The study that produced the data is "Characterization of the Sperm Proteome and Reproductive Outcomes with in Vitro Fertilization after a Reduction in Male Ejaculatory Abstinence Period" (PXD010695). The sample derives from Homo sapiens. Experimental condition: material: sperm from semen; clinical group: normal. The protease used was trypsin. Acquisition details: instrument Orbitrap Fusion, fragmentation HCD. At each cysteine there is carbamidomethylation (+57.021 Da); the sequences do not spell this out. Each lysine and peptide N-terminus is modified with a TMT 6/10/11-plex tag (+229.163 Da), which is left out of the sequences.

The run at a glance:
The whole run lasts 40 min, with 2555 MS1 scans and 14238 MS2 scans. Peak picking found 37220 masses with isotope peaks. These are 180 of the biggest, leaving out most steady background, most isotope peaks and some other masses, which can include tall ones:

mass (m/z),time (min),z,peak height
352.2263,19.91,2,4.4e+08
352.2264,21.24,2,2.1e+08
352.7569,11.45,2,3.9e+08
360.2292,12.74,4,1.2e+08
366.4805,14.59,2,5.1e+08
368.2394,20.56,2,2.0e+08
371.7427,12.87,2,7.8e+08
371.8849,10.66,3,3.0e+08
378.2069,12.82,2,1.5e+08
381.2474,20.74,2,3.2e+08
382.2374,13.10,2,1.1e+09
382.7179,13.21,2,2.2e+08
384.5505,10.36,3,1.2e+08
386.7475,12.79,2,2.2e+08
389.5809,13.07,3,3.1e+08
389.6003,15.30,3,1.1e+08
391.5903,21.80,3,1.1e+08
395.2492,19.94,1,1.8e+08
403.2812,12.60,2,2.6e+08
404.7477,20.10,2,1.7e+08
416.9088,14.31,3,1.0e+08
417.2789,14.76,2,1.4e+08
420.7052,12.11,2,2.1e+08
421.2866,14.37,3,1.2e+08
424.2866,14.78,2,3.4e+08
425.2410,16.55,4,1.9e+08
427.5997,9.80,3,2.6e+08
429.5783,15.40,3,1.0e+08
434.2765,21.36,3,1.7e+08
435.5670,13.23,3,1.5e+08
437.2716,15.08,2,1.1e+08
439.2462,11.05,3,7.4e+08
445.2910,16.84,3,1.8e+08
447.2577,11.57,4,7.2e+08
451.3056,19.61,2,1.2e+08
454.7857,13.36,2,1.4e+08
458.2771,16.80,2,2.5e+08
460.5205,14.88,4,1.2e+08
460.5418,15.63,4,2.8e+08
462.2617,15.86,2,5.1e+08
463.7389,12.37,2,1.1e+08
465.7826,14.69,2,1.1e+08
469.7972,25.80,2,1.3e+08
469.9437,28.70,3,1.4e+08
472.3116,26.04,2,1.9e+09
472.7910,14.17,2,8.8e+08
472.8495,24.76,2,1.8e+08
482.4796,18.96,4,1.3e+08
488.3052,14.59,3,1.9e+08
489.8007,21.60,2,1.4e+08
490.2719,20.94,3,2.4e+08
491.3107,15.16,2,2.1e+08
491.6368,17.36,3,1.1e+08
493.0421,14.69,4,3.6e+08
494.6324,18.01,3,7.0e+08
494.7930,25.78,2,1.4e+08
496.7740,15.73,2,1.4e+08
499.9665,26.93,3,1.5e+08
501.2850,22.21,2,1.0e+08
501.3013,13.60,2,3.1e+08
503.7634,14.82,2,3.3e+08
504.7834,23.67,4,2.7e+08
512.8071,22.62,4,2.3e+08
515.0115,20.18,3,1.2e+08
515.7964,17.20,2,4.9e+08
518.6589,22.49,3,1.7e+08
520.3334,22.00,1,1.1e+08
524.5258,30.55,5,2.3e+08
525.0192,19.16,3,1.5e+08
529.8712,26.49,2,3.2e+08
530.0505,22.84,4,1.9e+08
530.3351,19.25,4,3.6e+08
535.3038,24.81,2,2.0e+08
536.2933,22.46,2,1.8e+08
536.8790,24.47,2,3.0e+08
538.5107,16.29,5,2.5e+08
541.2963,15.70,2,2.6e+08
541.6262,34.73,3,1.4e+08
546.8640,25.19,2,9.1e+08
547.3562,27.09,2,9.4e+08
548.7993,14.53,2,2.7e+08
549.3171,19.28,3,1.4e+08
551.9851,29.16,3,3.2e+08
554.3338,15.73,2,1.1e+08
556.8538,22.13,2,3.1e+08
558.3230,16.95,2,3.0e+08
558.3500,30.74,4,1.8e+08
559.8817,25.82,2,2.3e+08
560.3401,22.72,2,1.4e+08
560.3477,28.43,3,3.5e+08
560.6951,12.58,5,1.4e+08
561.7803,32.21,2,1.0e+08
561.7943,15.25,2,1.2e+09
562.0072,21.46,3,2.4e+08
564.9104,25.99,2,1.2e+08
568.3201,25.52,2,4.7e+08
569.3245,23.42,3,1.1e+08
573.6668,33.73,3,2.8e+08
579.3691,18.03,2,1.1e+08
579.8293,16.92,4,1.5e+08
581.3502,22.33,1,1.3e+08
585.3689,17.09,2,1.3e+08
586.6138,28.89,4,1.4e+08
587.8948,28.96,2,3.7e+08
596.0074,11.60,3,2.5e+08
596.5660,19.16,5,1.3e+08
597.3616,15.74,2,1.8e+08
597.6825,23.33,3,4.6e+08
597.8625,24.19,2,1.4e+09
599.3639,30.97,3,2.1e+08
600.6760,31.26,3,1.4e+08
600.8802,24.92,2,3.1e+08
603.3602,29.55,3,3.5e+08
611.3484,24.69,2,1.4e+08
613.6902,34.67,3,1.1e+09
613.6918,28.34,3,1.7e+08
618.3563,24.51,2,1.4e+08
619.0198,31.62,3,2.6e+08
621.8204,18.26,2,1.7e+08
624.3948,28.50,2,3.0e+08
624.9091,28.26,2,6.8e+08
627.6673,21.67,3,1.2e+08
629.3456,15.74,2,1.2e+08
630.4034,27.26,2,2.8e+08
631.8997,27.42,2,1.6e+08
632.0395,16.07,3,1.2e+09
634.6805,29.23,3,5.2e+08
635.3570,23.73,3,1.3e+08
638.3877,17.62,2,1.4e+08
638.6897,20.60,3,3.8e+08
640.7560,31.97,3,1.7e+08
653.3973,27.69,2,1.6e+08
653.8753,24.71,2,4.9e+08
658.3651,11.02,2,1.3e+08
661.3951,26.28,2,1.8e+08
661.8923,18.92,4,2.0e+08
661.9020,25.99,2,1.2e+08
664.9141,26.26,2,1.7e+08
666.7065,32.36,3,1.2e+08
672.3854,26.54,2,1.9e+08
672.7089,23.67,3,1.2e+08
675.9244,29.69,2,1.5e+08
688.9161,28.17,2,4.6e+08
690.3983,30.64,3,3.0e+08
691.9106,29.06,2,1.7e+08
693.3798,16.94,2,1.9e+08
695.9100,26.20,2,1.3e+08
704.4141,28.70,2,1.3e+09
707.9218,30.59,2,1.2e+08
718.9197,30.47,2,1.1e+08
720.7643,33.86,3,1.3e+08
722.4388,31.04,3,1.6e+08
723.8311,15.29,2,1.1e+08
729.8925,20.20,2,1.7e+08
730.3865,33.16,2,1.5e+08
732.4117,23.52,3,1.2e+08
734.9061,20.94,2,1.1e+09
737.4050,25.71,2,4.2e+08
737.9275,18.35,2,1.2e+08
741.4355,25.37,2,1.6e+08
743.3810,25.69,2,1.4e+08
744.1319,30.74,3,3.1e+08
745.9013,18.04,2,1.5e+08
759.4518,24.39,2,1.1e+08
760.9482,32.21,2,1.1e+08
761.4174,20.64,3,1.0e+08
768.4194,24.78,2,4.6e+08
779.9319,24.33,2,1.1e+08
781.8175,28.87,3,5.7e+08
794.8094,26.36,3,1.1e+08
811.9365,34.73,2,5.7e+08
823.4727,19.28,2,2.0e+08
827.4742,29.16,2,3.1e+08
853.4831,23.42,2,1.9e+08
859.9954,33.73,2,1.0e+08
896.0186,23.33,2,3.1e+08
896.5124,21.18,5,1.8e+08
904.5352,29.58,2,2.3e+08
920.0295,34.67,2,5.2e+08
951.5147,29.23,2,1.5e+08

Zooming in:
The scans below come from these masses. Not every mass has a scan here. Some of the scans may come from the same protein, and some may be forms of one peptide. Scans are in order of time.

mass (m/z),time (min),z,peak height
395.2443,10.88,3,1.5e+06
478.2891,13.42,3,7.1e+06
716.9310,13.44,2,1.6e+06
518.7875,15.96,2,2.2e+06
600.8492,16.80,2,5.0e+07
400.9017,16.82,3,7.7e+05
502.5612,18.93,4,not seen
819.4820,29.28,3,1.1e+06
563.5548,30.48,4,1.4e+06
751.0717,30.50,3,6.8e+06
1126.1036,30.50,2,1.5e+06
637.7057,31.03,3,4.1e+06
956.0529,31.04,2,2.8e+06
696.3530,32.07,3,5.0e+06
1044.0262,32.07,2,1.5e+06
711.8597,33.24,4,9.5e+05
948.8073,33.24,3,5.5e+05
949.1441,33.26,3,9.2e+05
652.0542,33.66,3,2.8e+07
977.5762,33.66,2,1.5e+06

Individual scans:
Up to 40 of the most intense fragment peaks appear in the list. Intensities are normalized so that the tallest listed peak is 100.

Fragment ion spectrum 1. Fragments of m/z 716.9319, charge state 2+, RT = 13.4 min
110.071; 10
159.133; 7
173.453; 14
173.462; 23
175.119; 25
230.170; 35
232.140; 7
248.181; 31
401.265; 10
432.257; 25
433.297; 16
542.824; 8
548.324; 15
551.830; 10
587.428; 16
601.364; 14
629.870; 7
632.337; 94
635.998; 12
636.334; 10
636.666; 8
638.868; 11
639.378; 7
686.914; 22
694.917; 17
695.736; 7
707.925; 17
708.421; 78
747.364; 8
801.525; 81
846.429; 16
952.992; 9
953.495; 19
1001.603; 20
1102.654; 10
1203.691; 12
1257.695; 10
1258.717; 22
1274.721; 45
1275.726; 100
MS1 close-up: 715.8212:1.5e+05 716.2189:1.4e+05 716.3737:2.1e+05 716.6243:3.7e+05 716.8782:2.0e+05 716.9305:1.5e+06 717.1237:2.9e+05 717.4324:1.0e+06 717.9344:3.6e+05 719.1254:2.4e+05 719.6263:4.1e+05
Putative peptide: KVDAETVGR
Match confidence: 0.99
Also possible: -
From: Uridine 5'-monophosphate synthase (UMPS, P11172)
Matched peaks: 632.337 [y6] | 801.525 [b3] | 708.421 [precursor-NH3++] | 230.170 [tag ion] | 175.119 [y1] | 432.257 [y4] | 1001.603 [b5] | 707.925 [precursor-H2O++] | 846.429 [y8] | 587.428 [b1] | 601.364 [b7++] | 1102.654 [b6] | 551.830 [b6++] | 747.364 [y7] | 542.824 [b6-H2O++] | 629.870 [b8++] | 232.140 [y2]

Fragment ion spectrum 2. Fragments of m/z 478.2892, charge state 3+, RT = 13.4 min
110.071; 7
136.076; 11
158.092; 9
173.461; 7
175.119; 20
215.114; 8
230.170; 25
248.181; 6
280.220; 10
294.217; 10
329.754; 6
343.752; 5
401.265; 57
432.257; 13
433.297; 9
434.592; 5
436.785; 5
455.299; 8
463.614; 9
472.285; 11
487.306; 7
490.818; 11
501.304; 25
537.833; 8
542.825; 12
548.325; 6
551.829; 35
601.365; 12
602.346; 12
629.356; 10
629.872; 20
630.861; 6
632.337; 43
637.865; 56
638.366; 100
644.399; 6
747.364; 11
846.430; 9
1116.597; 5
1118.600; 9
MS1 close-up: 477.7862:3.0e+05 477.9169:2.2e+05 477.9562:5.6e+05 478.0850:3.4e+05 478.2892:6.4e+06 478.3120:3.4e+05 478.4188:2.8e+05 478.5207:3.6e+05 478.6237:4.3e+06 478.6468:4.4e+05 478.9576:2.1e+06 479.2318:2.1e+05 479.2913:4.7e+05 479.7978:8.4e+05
Same neutral mass as scan 1, at another charge and at about the same time. The peaks in common include scan 1's b6++, b7++, b8++, y1, y4, y6, y7 and y8.
Putative peptide: KVDAETVGR
Match confidence: 0.99
Also possible: -
From: Uridine 5'-monophosphate synthase (UMPS, P11172)
Matched peaks: 401.265 [b3++] | 632.337 [y6] | 551.829 [b6++] | 230.170 [tag ion] | 501.304 [b5++] | 175.119 [y1] | 629.872 [b8++] | 432.257 [y4] | 601.365 [b7++] | 542.825 [b6-H2O++] | 472.285 [precursor-H2O+++] | 747.364 [y7] | 294.217 [b1++] | 158.092 [y1-NH3] | 846.430 [y8] | 215.114 [y2-NH3] | 436.785 [b4++] | 343.752 [b2++]

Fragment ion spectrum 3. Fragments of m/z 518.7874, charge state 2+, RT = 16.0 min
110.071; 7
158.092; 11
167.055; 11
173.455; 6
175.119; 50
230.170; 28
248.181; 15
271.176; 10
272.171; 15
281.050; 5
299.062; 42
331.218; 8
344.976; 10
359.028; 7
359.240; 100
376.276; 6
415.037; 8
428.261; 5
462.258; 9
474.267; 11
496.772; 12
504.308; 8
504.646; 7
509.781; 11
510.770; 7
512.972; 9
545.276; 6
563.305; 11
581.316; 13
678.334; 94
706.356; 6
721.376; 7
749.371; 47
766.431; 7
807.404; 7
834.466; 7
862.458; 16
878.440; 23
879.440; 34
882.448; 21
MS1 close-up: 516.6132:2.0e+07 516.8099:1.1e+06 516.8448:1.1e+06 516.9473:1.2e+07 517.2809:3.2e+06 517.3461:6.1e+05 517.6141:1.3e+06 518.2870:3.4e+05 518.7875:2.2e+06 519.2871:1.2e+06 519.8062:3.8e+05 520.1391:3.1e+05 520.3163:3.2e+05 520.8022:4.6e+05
Putative peptide: TMTN[Deamidated]ALR
Match confidence: 0.99
Also possible: -
From: 26S proteasome non-ATPase regulatory subunit 3 (PSMD3, O43242)
Matched peaks: 359.240 [y3] | 678.334 [b4] | 175.119 [y1] | 749.371 [b5] | 230.170 [tag ion] | 862.458 [b6] | 474.267 [y4] | 563.305 [b3] | 509.781 [precursor-H2O++] | 158.092 [y1-NH3] | 271.176 [y2-NH3] | 462.258 [b2] | 331.218 [b1] | 721.376 [a5] | 706.356 [y6]

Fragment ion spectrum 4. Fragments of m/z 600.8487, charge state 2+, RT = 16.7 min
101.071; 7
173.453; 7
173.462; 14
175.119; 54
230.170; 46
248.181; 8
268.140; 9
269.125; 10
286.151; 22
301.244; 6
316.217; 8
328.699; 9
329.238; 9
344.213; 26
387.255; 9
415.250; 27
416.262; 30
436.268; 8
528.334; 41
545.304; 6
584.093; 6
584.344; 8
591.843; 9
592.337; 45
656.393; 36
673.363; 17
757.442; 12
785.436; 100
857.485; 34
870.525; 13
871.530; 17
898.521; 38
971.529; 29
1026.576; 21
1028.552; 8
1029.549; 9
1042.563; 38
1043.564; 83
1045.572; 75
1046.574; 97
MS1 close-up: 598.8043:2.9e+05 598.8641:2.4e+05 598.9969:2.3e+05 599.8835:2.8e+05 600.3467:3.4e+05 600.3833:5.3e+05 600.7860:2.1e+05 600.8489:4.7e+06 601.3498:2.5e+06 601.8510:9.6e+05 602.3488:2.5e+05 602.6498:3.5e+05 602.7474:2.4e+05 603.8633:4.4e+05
Putative peptide: NAIQEIQR
Match confidence: 0.99
Also possible: -
From: Cullin-3 (CUL3, Q13618)
Matched peaks: 785.436 [b5] | 175.119 [y1] | 230.170 [tag ion] | 592.337 [precursor-NH3++] | 528.334 [b3] | 898.521 [b6] | 656.393 [b4] | 857.485 [y7] | 416.262 [y3] | 415.250 [b2] | 344.213 [b1] | 286.151 [y2-NH3] | 1026.576 [b7] | 673.363 [y5] | 870.525 [a6] | 757.442 [a5] | 591.843 [precursor-H2O++] | 387.255 [a2] | 316.217 [a1] | 101.071 [immonium Q] | 545.304 [y4]

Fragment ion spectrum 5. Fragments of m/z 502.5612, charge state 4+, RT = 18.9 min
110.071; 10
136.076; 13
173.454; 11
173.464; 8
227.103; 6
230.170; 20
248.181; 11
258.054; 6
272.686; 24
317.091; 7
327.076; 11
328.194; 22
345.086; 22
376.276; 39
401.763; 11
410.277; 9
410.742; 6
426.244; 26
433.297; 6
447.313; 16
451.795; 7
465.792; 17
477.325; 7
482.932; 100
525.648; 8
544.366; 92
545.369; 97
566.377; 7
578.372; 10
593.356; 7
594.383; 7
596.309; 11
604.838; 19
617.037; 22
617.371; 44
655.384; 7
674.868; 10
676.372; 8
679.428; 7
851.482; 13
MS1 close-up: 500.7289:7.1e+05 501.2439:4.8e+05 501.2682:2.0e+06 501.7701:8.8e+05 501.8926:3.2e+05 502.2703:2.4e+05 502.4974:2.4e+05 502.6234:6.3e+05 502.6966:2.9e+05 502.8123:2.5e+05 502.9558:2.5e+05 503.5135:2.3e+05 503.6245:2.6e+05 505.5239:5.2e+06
Putative peptide: TYRPELIKDGK
Match confidence: 0.90
Also possible: -
From: D-aminoacyl-tRNA deacylase 1 (DTD1, Q8TEA8)
Matched peaks: 376.276 [y1] | 230.170 [tag ion] | 136.076 [immonium Y] | 525.648 [b9+++] | 679.428 [y8++] | 566.377 [y6++] | 433.297 [y2]

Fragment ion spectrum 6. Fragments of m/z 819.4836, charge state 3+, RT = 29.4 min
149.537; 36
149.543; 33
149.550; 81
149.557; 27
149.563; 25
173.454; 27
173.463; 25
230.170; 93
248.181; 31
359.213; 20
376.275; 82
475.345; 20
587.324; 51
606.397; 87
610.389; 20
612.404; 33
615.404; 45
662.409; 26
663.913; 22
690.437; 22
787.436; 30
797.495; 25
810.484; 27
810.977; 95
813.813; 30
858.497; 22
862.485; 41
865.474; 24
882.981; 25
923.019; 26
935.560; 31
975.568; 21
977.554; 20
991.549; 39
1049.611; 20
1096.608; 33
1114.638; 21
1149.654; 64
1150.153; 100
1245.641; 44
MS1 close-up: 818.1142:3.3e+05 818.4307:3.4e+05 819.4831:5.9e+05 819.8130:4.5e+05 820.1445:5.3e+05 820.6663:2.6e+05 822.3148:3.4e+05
Putative peptide: ELDTVTLEDIKEHVK
Match confidence: 0.99
Also possible: -
From: 26S proteasome non-ATPase regulatory subunit 3 (PSMD3, O43242)
Matched peaks: 230.170 [tag ion] | 606.397 [y6++] | 376.275 [y1] | 587.324 [b3] | 1245.641 [b9] | 991.549 [b13++] | 612.404 [y3] | 935.560 [y12++] | 787.436 [b5] | 813.813 [precursor-NH3+++] | 923.019 [b12++] | 858.497 [b11++] | 663.913 [y7++] | 359.213 [b1] | 1049.611 [y14++] | 475.345 [y2]

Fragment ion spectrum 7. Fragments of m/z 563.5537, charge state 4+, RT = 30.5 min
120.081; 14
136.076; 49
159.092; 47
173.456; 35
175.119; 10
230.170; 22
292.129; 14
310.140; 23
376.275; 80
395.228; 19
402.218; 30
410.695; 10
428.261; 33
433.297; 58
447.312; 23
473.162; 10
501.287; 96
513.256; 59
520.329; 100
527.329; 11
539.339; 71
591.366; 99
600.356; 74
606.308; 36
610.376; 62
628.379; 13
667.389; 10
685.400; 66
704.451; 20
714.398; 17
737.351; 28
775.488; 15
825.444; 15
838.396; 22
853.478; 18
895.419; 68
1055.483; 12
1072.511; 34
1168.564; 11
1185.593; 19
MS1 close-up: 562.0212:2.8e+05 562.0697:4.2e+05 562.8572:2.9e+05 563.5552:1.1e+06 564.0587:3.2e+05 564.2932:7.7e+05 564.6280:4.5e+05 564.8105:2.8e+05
Putative peptide: GDVVNQDDLYQALASGK
Match confidence: 0.99
Also possible: -
From: Glyoxylate reductase/hydroxypyruvate reductase (GRHPR, Q9UBQ7)
Matched peaks: 520.329 [y3] | 591.366 [y4] | 501.287 [b3] | 376.275 [y1] | 600.356 [b4] | 433.297 [y2] | 136.076 [immonium Y] | 1072.511 [b8] | 402.218 [b2] | 230.170 [tag ion] | 704.451 [y5] | 1185.593 [b9] | 714.398 [b5] | 775.488 [y6] | 292.129 [internal YQ] | 1055.483 [b8-NH3] | 1168.564 [b9-NH3] | 473.162 [internal NQDD]

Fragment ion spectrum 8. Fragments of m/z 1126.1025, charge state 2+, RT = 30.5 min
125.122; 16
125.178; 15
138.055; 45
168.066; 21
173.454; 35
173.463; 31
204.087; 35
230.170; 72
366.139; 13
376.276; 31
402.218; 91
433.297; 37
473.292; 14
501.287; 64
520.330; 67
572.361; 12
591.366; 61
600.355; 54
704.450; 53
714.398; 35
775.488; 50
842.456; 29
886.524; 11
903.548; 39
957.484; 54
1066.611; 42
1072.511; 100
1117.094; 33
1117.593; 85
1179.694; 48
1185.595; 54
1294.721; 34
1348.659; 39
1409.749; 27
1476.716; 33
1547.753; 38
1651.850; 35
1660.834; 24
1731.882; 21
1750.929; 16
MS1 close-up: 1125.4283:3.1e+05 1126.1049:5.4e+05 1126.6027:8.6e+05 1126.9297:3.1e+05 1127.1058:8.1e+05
The same neutral mass as scan 7, in a different charge state and at about the same time. Recurring here: scan 7's b8, b9, y1, y2, y3, y4, y5 and y6.
Putative peptide: GDVVNQDDLYQALASGK
Match confidence: 0.99
Also possible: -
From: Glyoxylate reductase/hydroxypyruvate reductase (GRHPR, Q9UBQ7)
Matched peaks: 1072.511 [b8] | 402.218 [b2] | 1117.593 [precursor-NH3++] | 230.170 [tag ion] | 520.330 [y3] | 501.287 [b3] | 591.366 [y4] | 1185.595 [b9] | 957.484 [b7] | 600.355 [b4] | 704.450 [y5] | 775.488 [y6] | 1179.694 [y9] | 1066.611 [y8] | 1348.659 [b10] | 903.548 [y7] | 1547.753 [b12] | 433.297 [y2] | 714.398 [b5] | 1651.850 [y13] | 1294.721 [y10] | 1117.094 [precursor-H2O++] | 1476.716 [b11] | 376.276 [y1] | 842.456 [b6] | 1409.749 [y11] | 1660.834 [b13] | 1731.882 [b14] | 1750.929 [y14] | 473.292 [a3] | 572.361 [a4] | 886.524 [y7-NH3]

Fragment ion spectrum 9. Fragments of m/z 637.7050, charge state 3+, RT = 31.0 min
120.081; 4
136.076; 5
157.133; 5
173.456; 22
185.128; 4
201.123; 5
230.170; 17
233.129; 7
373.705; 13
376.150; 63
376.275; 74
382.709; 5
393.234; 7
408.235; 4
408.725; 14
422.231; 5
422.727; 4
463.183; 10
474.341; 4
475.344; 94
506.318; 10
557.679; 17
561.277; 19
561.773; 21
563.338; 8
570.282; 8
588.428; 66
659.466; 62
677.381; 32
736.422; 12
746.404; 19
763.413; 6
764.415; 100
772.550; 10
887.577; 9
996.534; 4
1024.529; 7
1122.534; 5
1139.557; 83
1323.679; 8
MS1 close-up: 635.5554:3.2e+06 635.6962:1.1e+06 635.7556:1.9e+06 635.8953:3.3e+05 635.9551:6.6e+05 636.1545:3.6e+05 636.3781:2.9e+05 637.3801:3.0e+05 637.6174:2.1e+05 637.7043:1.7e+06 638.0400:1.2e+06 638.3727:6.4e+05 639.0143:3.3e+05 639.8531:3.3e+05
Putative peptide: YLGNSPYDIALVK
Match confidence: 0.99
Also possible: -
From: Testisin (PRSS21, Q9Y6M0)
Matched peaks: 764.415 [b5] | 475.344 [y2] | 1139.557 [b8] | 376.275 [y1] | 588.428 [y3] | 376.150 [internal PYD] | 659.466 [y4] | 677.381 [b4] | 746.404 [b5-H2O] | 230.170 [tag ion] | 736.422 [a5] | 506.318 [b2] | 772.550 [y5] | 463.183 [internal SPYD] | 887.577 [y6] | 563.338 [b3] | 1323.679 [b10] | 1024.529 [b7] | 393.234 [b1] | 157.133 [internal IA-CO] | 136.076 [immonium Y] | 1122.534 [b8-NH3] | 185.128 [internal IA] | 996.534 [a7]

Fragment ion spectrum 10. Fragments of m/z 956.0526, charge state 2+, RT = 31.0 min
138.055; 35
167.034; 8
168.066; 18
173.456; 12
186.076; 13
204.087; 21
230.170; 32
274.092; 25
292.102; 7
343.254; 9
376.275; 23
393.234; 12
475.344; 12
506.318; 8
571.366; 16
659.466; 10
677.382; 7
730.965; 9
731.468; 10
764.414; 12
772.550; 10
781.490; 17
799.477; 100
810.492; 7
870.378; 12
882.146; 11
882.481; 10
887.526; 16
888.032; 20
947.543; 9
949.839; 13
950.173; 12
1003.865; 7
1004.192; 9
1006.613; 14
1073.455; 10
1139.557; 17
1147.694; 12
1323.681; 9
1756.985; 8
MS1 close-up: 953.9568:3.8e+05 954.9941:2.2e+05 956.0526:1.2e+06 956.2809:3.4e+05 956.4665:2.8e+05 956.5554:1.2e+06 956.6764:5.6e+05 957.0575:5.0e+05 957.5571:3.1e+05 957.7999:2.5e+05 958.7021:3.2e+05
The same neutral mass as scan 9, at another charge and at about the same time. Recurring here: that scan's b4, b5, b8, b10, y1, y2, y4 and y5.
Putative peptide: YLGNSPYDIALVK
Match confidence: 0.99
Also possible: -
From: Testisin (PRSS21, Q9Y6M0)
Matched peaks: 230.170 [tag ion] | 376.275 [y1] | 1139.557 [b8] | 475.344 [y2] | 764.414 [b5] | 1147.694 [y8] | 393.234 [b1] | 772.550 [y5] | 659.466 [y4] | 1323.681 [b10] | 947.543 [precursor-NH3++] | 506.318 [b2] | 677.382 [b4]

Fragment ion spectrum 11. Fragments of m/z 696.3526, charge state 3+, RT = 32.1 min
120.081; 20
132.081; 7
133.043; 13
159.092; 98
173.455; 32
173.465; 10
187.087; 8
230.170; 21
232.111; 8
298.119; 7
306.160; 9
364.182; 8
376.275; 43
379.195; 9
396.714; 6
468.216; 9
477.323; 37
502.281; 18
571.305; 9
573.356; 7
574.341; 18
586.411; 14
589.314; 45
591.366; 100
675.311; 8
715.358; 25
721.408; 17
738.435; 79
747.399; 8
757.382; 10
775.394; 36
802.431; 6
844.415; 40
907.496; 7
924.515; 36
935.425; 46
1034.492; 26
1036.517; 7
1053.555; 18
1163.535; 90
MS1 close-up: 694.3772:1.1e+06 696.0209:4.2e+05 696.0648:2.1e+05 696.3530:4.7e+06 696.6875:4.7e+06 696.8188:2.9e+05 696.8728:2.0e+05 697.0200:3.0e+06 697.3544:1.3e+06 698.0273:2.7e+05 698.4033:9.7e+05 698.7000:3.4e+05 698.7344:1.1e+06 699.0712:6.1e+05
Putative peptide: NSASWCVEWFNTK
Match confidence: 0.99
Also possible: -
From: E3 ubiquitin/ISG15 ligase TRIM25 (TRIM25, Q14258)
Matched peaks: 591.366 [y3] | 159.092 [immonium W] | 1163.535 [b8] | 738.435 [y4] | 935.425 [b6] | 589.314 [b4] | 376.275 [y1] | 477.323 [y2] | 924.515 [y5] | 775.394 [b5] | 1034.492 [b7] | 230.170 [tag ion] | 120.081 [immonium F] | 574.341 [y3-NH3] | 502.281 [b3] | 1053.555 [y6] | 721.408 [y4-NH3] | 133.043 [immonium C(cam)] | 757.382 [b5-H2O] | 571.305 [b4-H2O] | 747.399 [a5] | 573.356 [y3-H2O] | 907.496 [y5-NH3]

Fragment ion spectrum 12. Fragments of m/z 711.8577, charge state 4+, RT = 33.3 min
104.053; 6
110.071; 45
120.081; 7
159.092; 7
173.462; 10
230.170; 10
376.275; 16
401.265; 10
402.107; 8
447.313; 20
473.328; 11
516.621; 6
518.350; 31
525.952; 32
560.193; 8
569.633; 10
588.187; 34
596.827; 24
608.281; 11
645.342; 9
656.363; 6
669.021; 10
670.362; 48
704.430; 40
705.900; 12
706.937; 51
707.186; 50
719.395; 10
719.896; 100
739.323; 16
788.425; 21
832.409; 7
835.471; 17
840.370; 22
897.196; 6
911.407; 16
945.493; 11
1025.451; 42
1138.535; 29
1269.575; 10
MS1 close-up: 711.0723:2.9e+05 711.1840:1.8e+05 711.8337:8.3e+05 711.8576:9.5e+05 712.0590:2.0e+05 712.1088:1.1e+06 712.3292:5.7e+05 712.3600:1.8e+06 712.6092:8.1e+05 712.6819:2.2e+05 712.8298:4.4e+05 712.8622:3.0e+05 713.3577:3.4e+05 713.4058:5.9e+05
Putative peptide: MMDKVEFVHMLNATMCATTR
Match confidence: 0.99
Also possible: -
From: Serine--tRNA ligase, cytoplasmic (SARS1, P49591)
Matched peaks: 719.896 [b8++] | 670.362 [b7++] | 110.071 [immonium H] | 1025.451 [y9] | 525.952 [b9+++] | 1138.535 [y10] | 596.827 [b6++] | 840.370 [y7] | 788.425 [b9++] | 739.323 [y6] | 911.407 [y8] | 608.281 [y5] | 230.170 [tag ion] | 669.021 [b13+++] | 569.633 [b10+++] | 1269.575 [y11] | 645.342 [b12+++] | 120.081 [immonium F] | 104.053 [immonium M]

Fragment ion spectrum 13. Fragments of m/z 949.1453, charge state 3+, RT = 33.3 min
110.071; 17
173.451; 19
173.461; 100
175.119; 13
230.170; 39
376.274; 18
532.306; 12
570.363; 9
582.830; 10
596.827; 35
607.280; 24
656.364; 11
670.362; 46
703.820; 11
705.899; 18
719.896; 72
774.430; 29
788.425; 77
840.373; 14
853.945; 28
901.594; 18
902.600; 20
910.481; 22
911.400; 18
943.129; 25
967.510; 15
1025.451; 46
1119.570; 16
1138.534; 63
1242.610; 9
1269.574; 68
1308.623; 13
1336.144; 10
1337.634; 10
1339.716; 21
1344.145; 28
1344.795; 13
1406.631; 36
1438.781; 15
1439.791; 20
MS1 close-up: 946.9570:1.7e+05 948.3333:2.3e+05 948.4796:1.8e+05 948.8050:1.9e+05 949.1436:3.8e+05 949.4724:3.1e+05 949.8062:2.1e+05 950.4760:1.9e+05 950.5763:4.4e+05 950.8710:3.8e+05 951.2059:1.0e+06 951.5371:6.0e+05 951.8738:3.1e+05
Putative peptide: MMDKVEFVHMLNATMCATTR isolated at M+1
Match confidence: 0.99
Also possible: -
From: Serine--tRNA ligase, cytoplasmic (SARS1, P49591)
Matched peaks: 788.425 [b9++] | 719.896 [b8++] | 1269.574 [y11] | 1138.534 [y10] | 670.362 [b7++] | 1025.451 [y9] | 230.170 [tag ion] | 1406.631 [y12] | 596.827 [b6++] | 853.945 [b10++] | 943.129 [precursor-NH3+++] | 607.280 [b3] | 910.481 [b11++] | 1339.716 [b7] | 1439.791 [b8 isotope] | 911.400 [y8] | 110.071 [immonium H] | 1119.570 [y17++] | 1438.781 [b8] | 967.510 [b12++] | 840.373 [y7] | 175.119 [y1] | 532.306 [b5++] | 703.820 [y12++] | 1242.610 [y19++]

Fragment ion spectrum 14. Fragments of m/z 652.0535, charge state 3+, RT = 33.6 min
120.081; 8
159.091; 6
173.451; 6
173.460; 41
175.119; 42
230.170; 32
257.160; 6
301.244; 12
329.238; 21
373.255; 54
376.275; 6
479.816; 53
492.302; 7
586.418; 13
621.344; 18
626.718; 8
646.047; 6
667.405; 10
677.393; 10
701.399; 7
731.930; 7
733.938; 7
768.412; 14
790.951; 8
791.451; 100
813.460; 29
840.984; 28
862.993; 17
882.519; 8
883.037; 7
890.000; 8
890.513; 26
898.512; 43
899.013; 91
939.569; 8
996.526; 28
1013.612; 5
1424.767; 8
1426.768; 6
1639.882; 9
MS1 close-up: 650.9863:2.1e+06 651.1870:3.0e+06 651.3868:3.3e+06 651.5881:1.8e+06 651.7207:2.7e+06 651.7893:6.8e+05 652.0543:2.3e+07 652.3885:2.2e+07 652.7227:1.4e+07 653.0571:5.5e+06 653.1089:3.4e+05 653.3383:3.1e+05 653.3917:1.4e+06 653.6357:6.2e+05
Putative peptide: VYEFLDKLDVVR
Match confidence: 0.99
Also possible: -
From: 26S proteasome non-ATPase regulatory subunit 3 (PSMD3, O43242)
Matched peaks: 791.451 [b9++] | 373.255 [y3] | 479.816 [y6++] | 175.119 [y1] | 230.170 [tag ion] | 813.460 [y11++] | 840.984 [b10++] | 996.526 [b6] | 890.513 [b11++] | 329.238 [b1] | 621.344 [b3] | 768.412 [b4] | 301.244 [a1] | 677.393 [b7++] | 667.405 [y9++] | 120.081 [immonium F] | 701.399 [internal DKLD] | 492.302 [b2] | 731.930 [y10++] | 733.938 [b8++] | 646.047 [precursor-H2O+++] | 257.160 [y2-NH3]

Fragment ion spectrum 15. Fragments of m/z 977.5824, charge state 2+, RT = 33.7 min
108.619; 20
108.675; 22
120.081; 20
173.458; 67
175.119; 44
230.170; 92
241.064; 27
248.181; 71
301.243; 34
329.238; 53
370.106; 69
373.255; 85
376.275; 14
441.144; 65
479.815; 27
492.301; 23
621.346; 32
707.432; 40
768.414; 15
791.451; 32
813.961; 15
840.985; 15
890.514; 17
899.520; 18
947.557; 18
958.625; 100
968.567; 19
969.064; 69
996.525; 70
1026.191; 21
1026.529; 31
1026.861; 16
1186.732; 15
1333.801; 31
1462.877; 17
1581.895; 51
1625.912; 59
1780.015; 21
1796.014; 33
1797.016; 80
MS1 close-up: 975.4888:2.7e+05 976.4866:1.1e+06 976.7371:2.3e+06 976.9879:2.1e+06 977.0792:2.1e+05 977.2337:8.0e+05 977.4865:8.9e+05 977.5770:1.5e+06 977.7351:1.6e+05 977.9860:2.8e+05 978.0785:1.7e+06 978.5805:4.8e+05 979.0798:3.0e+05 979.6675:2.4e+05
The same neutral mass as scan 14, at another charge and at about the same time. Shared peaks include that scan's b4, b6, b9++, b10++, b11++, y1, y3 and y6++.
Putative peptide: VYEFLDKLDVVR
Match confidence: 0.90
Also possible: -
From: 26S proteasome non-ATPase regulatory subunit 3 (PSMD3, O43242)
Matched peaks: 958.625 [y6] | 230.170 [tag ion] | 373.255 [y3] | 996.525 [b6] | 969.064 [precursor-NH3++] | 1625.912 [y11] | 329.238 [b1] | 1581.895 [b9] | 175.119 [y1] | 301.243 [a1] | 621.346 [b3] | 791.451 [b9++] | 1333.801 [y9] | 479.815 [y6++] | 492.301 [b2] | 1780.015 [b11] | 120.081 [immonium F] | 968.567 [precursor-H2O++] | 890.514 [b11++] | 768.414 [b4] | 1186.732 [y8] | 840.985 [b10++]

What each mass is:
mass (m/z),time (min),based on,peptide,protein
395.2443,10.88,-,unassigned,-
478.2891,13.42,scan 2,KVDAETVGR,UMPS
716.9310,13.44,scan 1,KVDAETVGR,UMPS
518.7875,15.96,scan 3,TMTN[Deamidated]ALR,PSMD3
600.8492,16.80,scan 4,NAIQEIQR,CUL3
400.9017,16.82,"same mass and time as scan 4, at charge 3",NAIQEIQR,CUL3
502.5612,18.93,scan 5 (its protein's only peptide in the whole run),TYRPELIKDGK,DTD1 (rests on one peptide)
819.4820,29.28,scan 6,ELDTVTLEDIKEHVK,PSMD3
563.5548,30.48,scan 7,GDVVNQDDLYQALASGK,GRHPR
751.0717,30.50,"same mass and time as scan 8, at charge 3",GDVVNQDDLYQALASGK,GRHPR
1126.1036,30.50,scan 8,GDVVNQDDLYQALASGK,GRHPR
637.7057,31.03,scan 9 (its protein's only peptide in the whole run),YLGNSPYDIALVK,PRSS21 (rests on one peptide)
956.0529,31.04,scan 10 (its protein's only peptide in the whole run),YLGNSPYDIALVK,PRSS21 (rests on one peptide)
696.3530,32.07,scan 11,NSASWCVEWFNTK,TRIM25
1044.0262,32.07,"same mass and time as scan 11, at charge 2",NSASWCVEWFNTK,TRIM25
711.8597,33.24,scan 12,MMDKVEFVHMLNATMCATTR,SARS1
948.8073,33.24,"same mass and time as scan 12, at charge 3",MMDKVEFVHMLNATMCATTR,SARS1
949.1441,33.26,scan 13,MMDKVEFVHMLNATMCATTR isolated at M+1,SARS1
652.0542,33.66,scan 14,VYEFLDKLDVVR,PSMD3
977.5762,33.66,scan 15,VYEFLDKLDVVR,PSMD3

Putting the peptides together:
- Scans 3, 6, 14 and 15: 3 peptides of 26S proteasome non-ATPase regulatory subunit 3 (PSMD3, O43242). These scans cover residues 66-80, 217-228 and 308-314 of its 534 residues.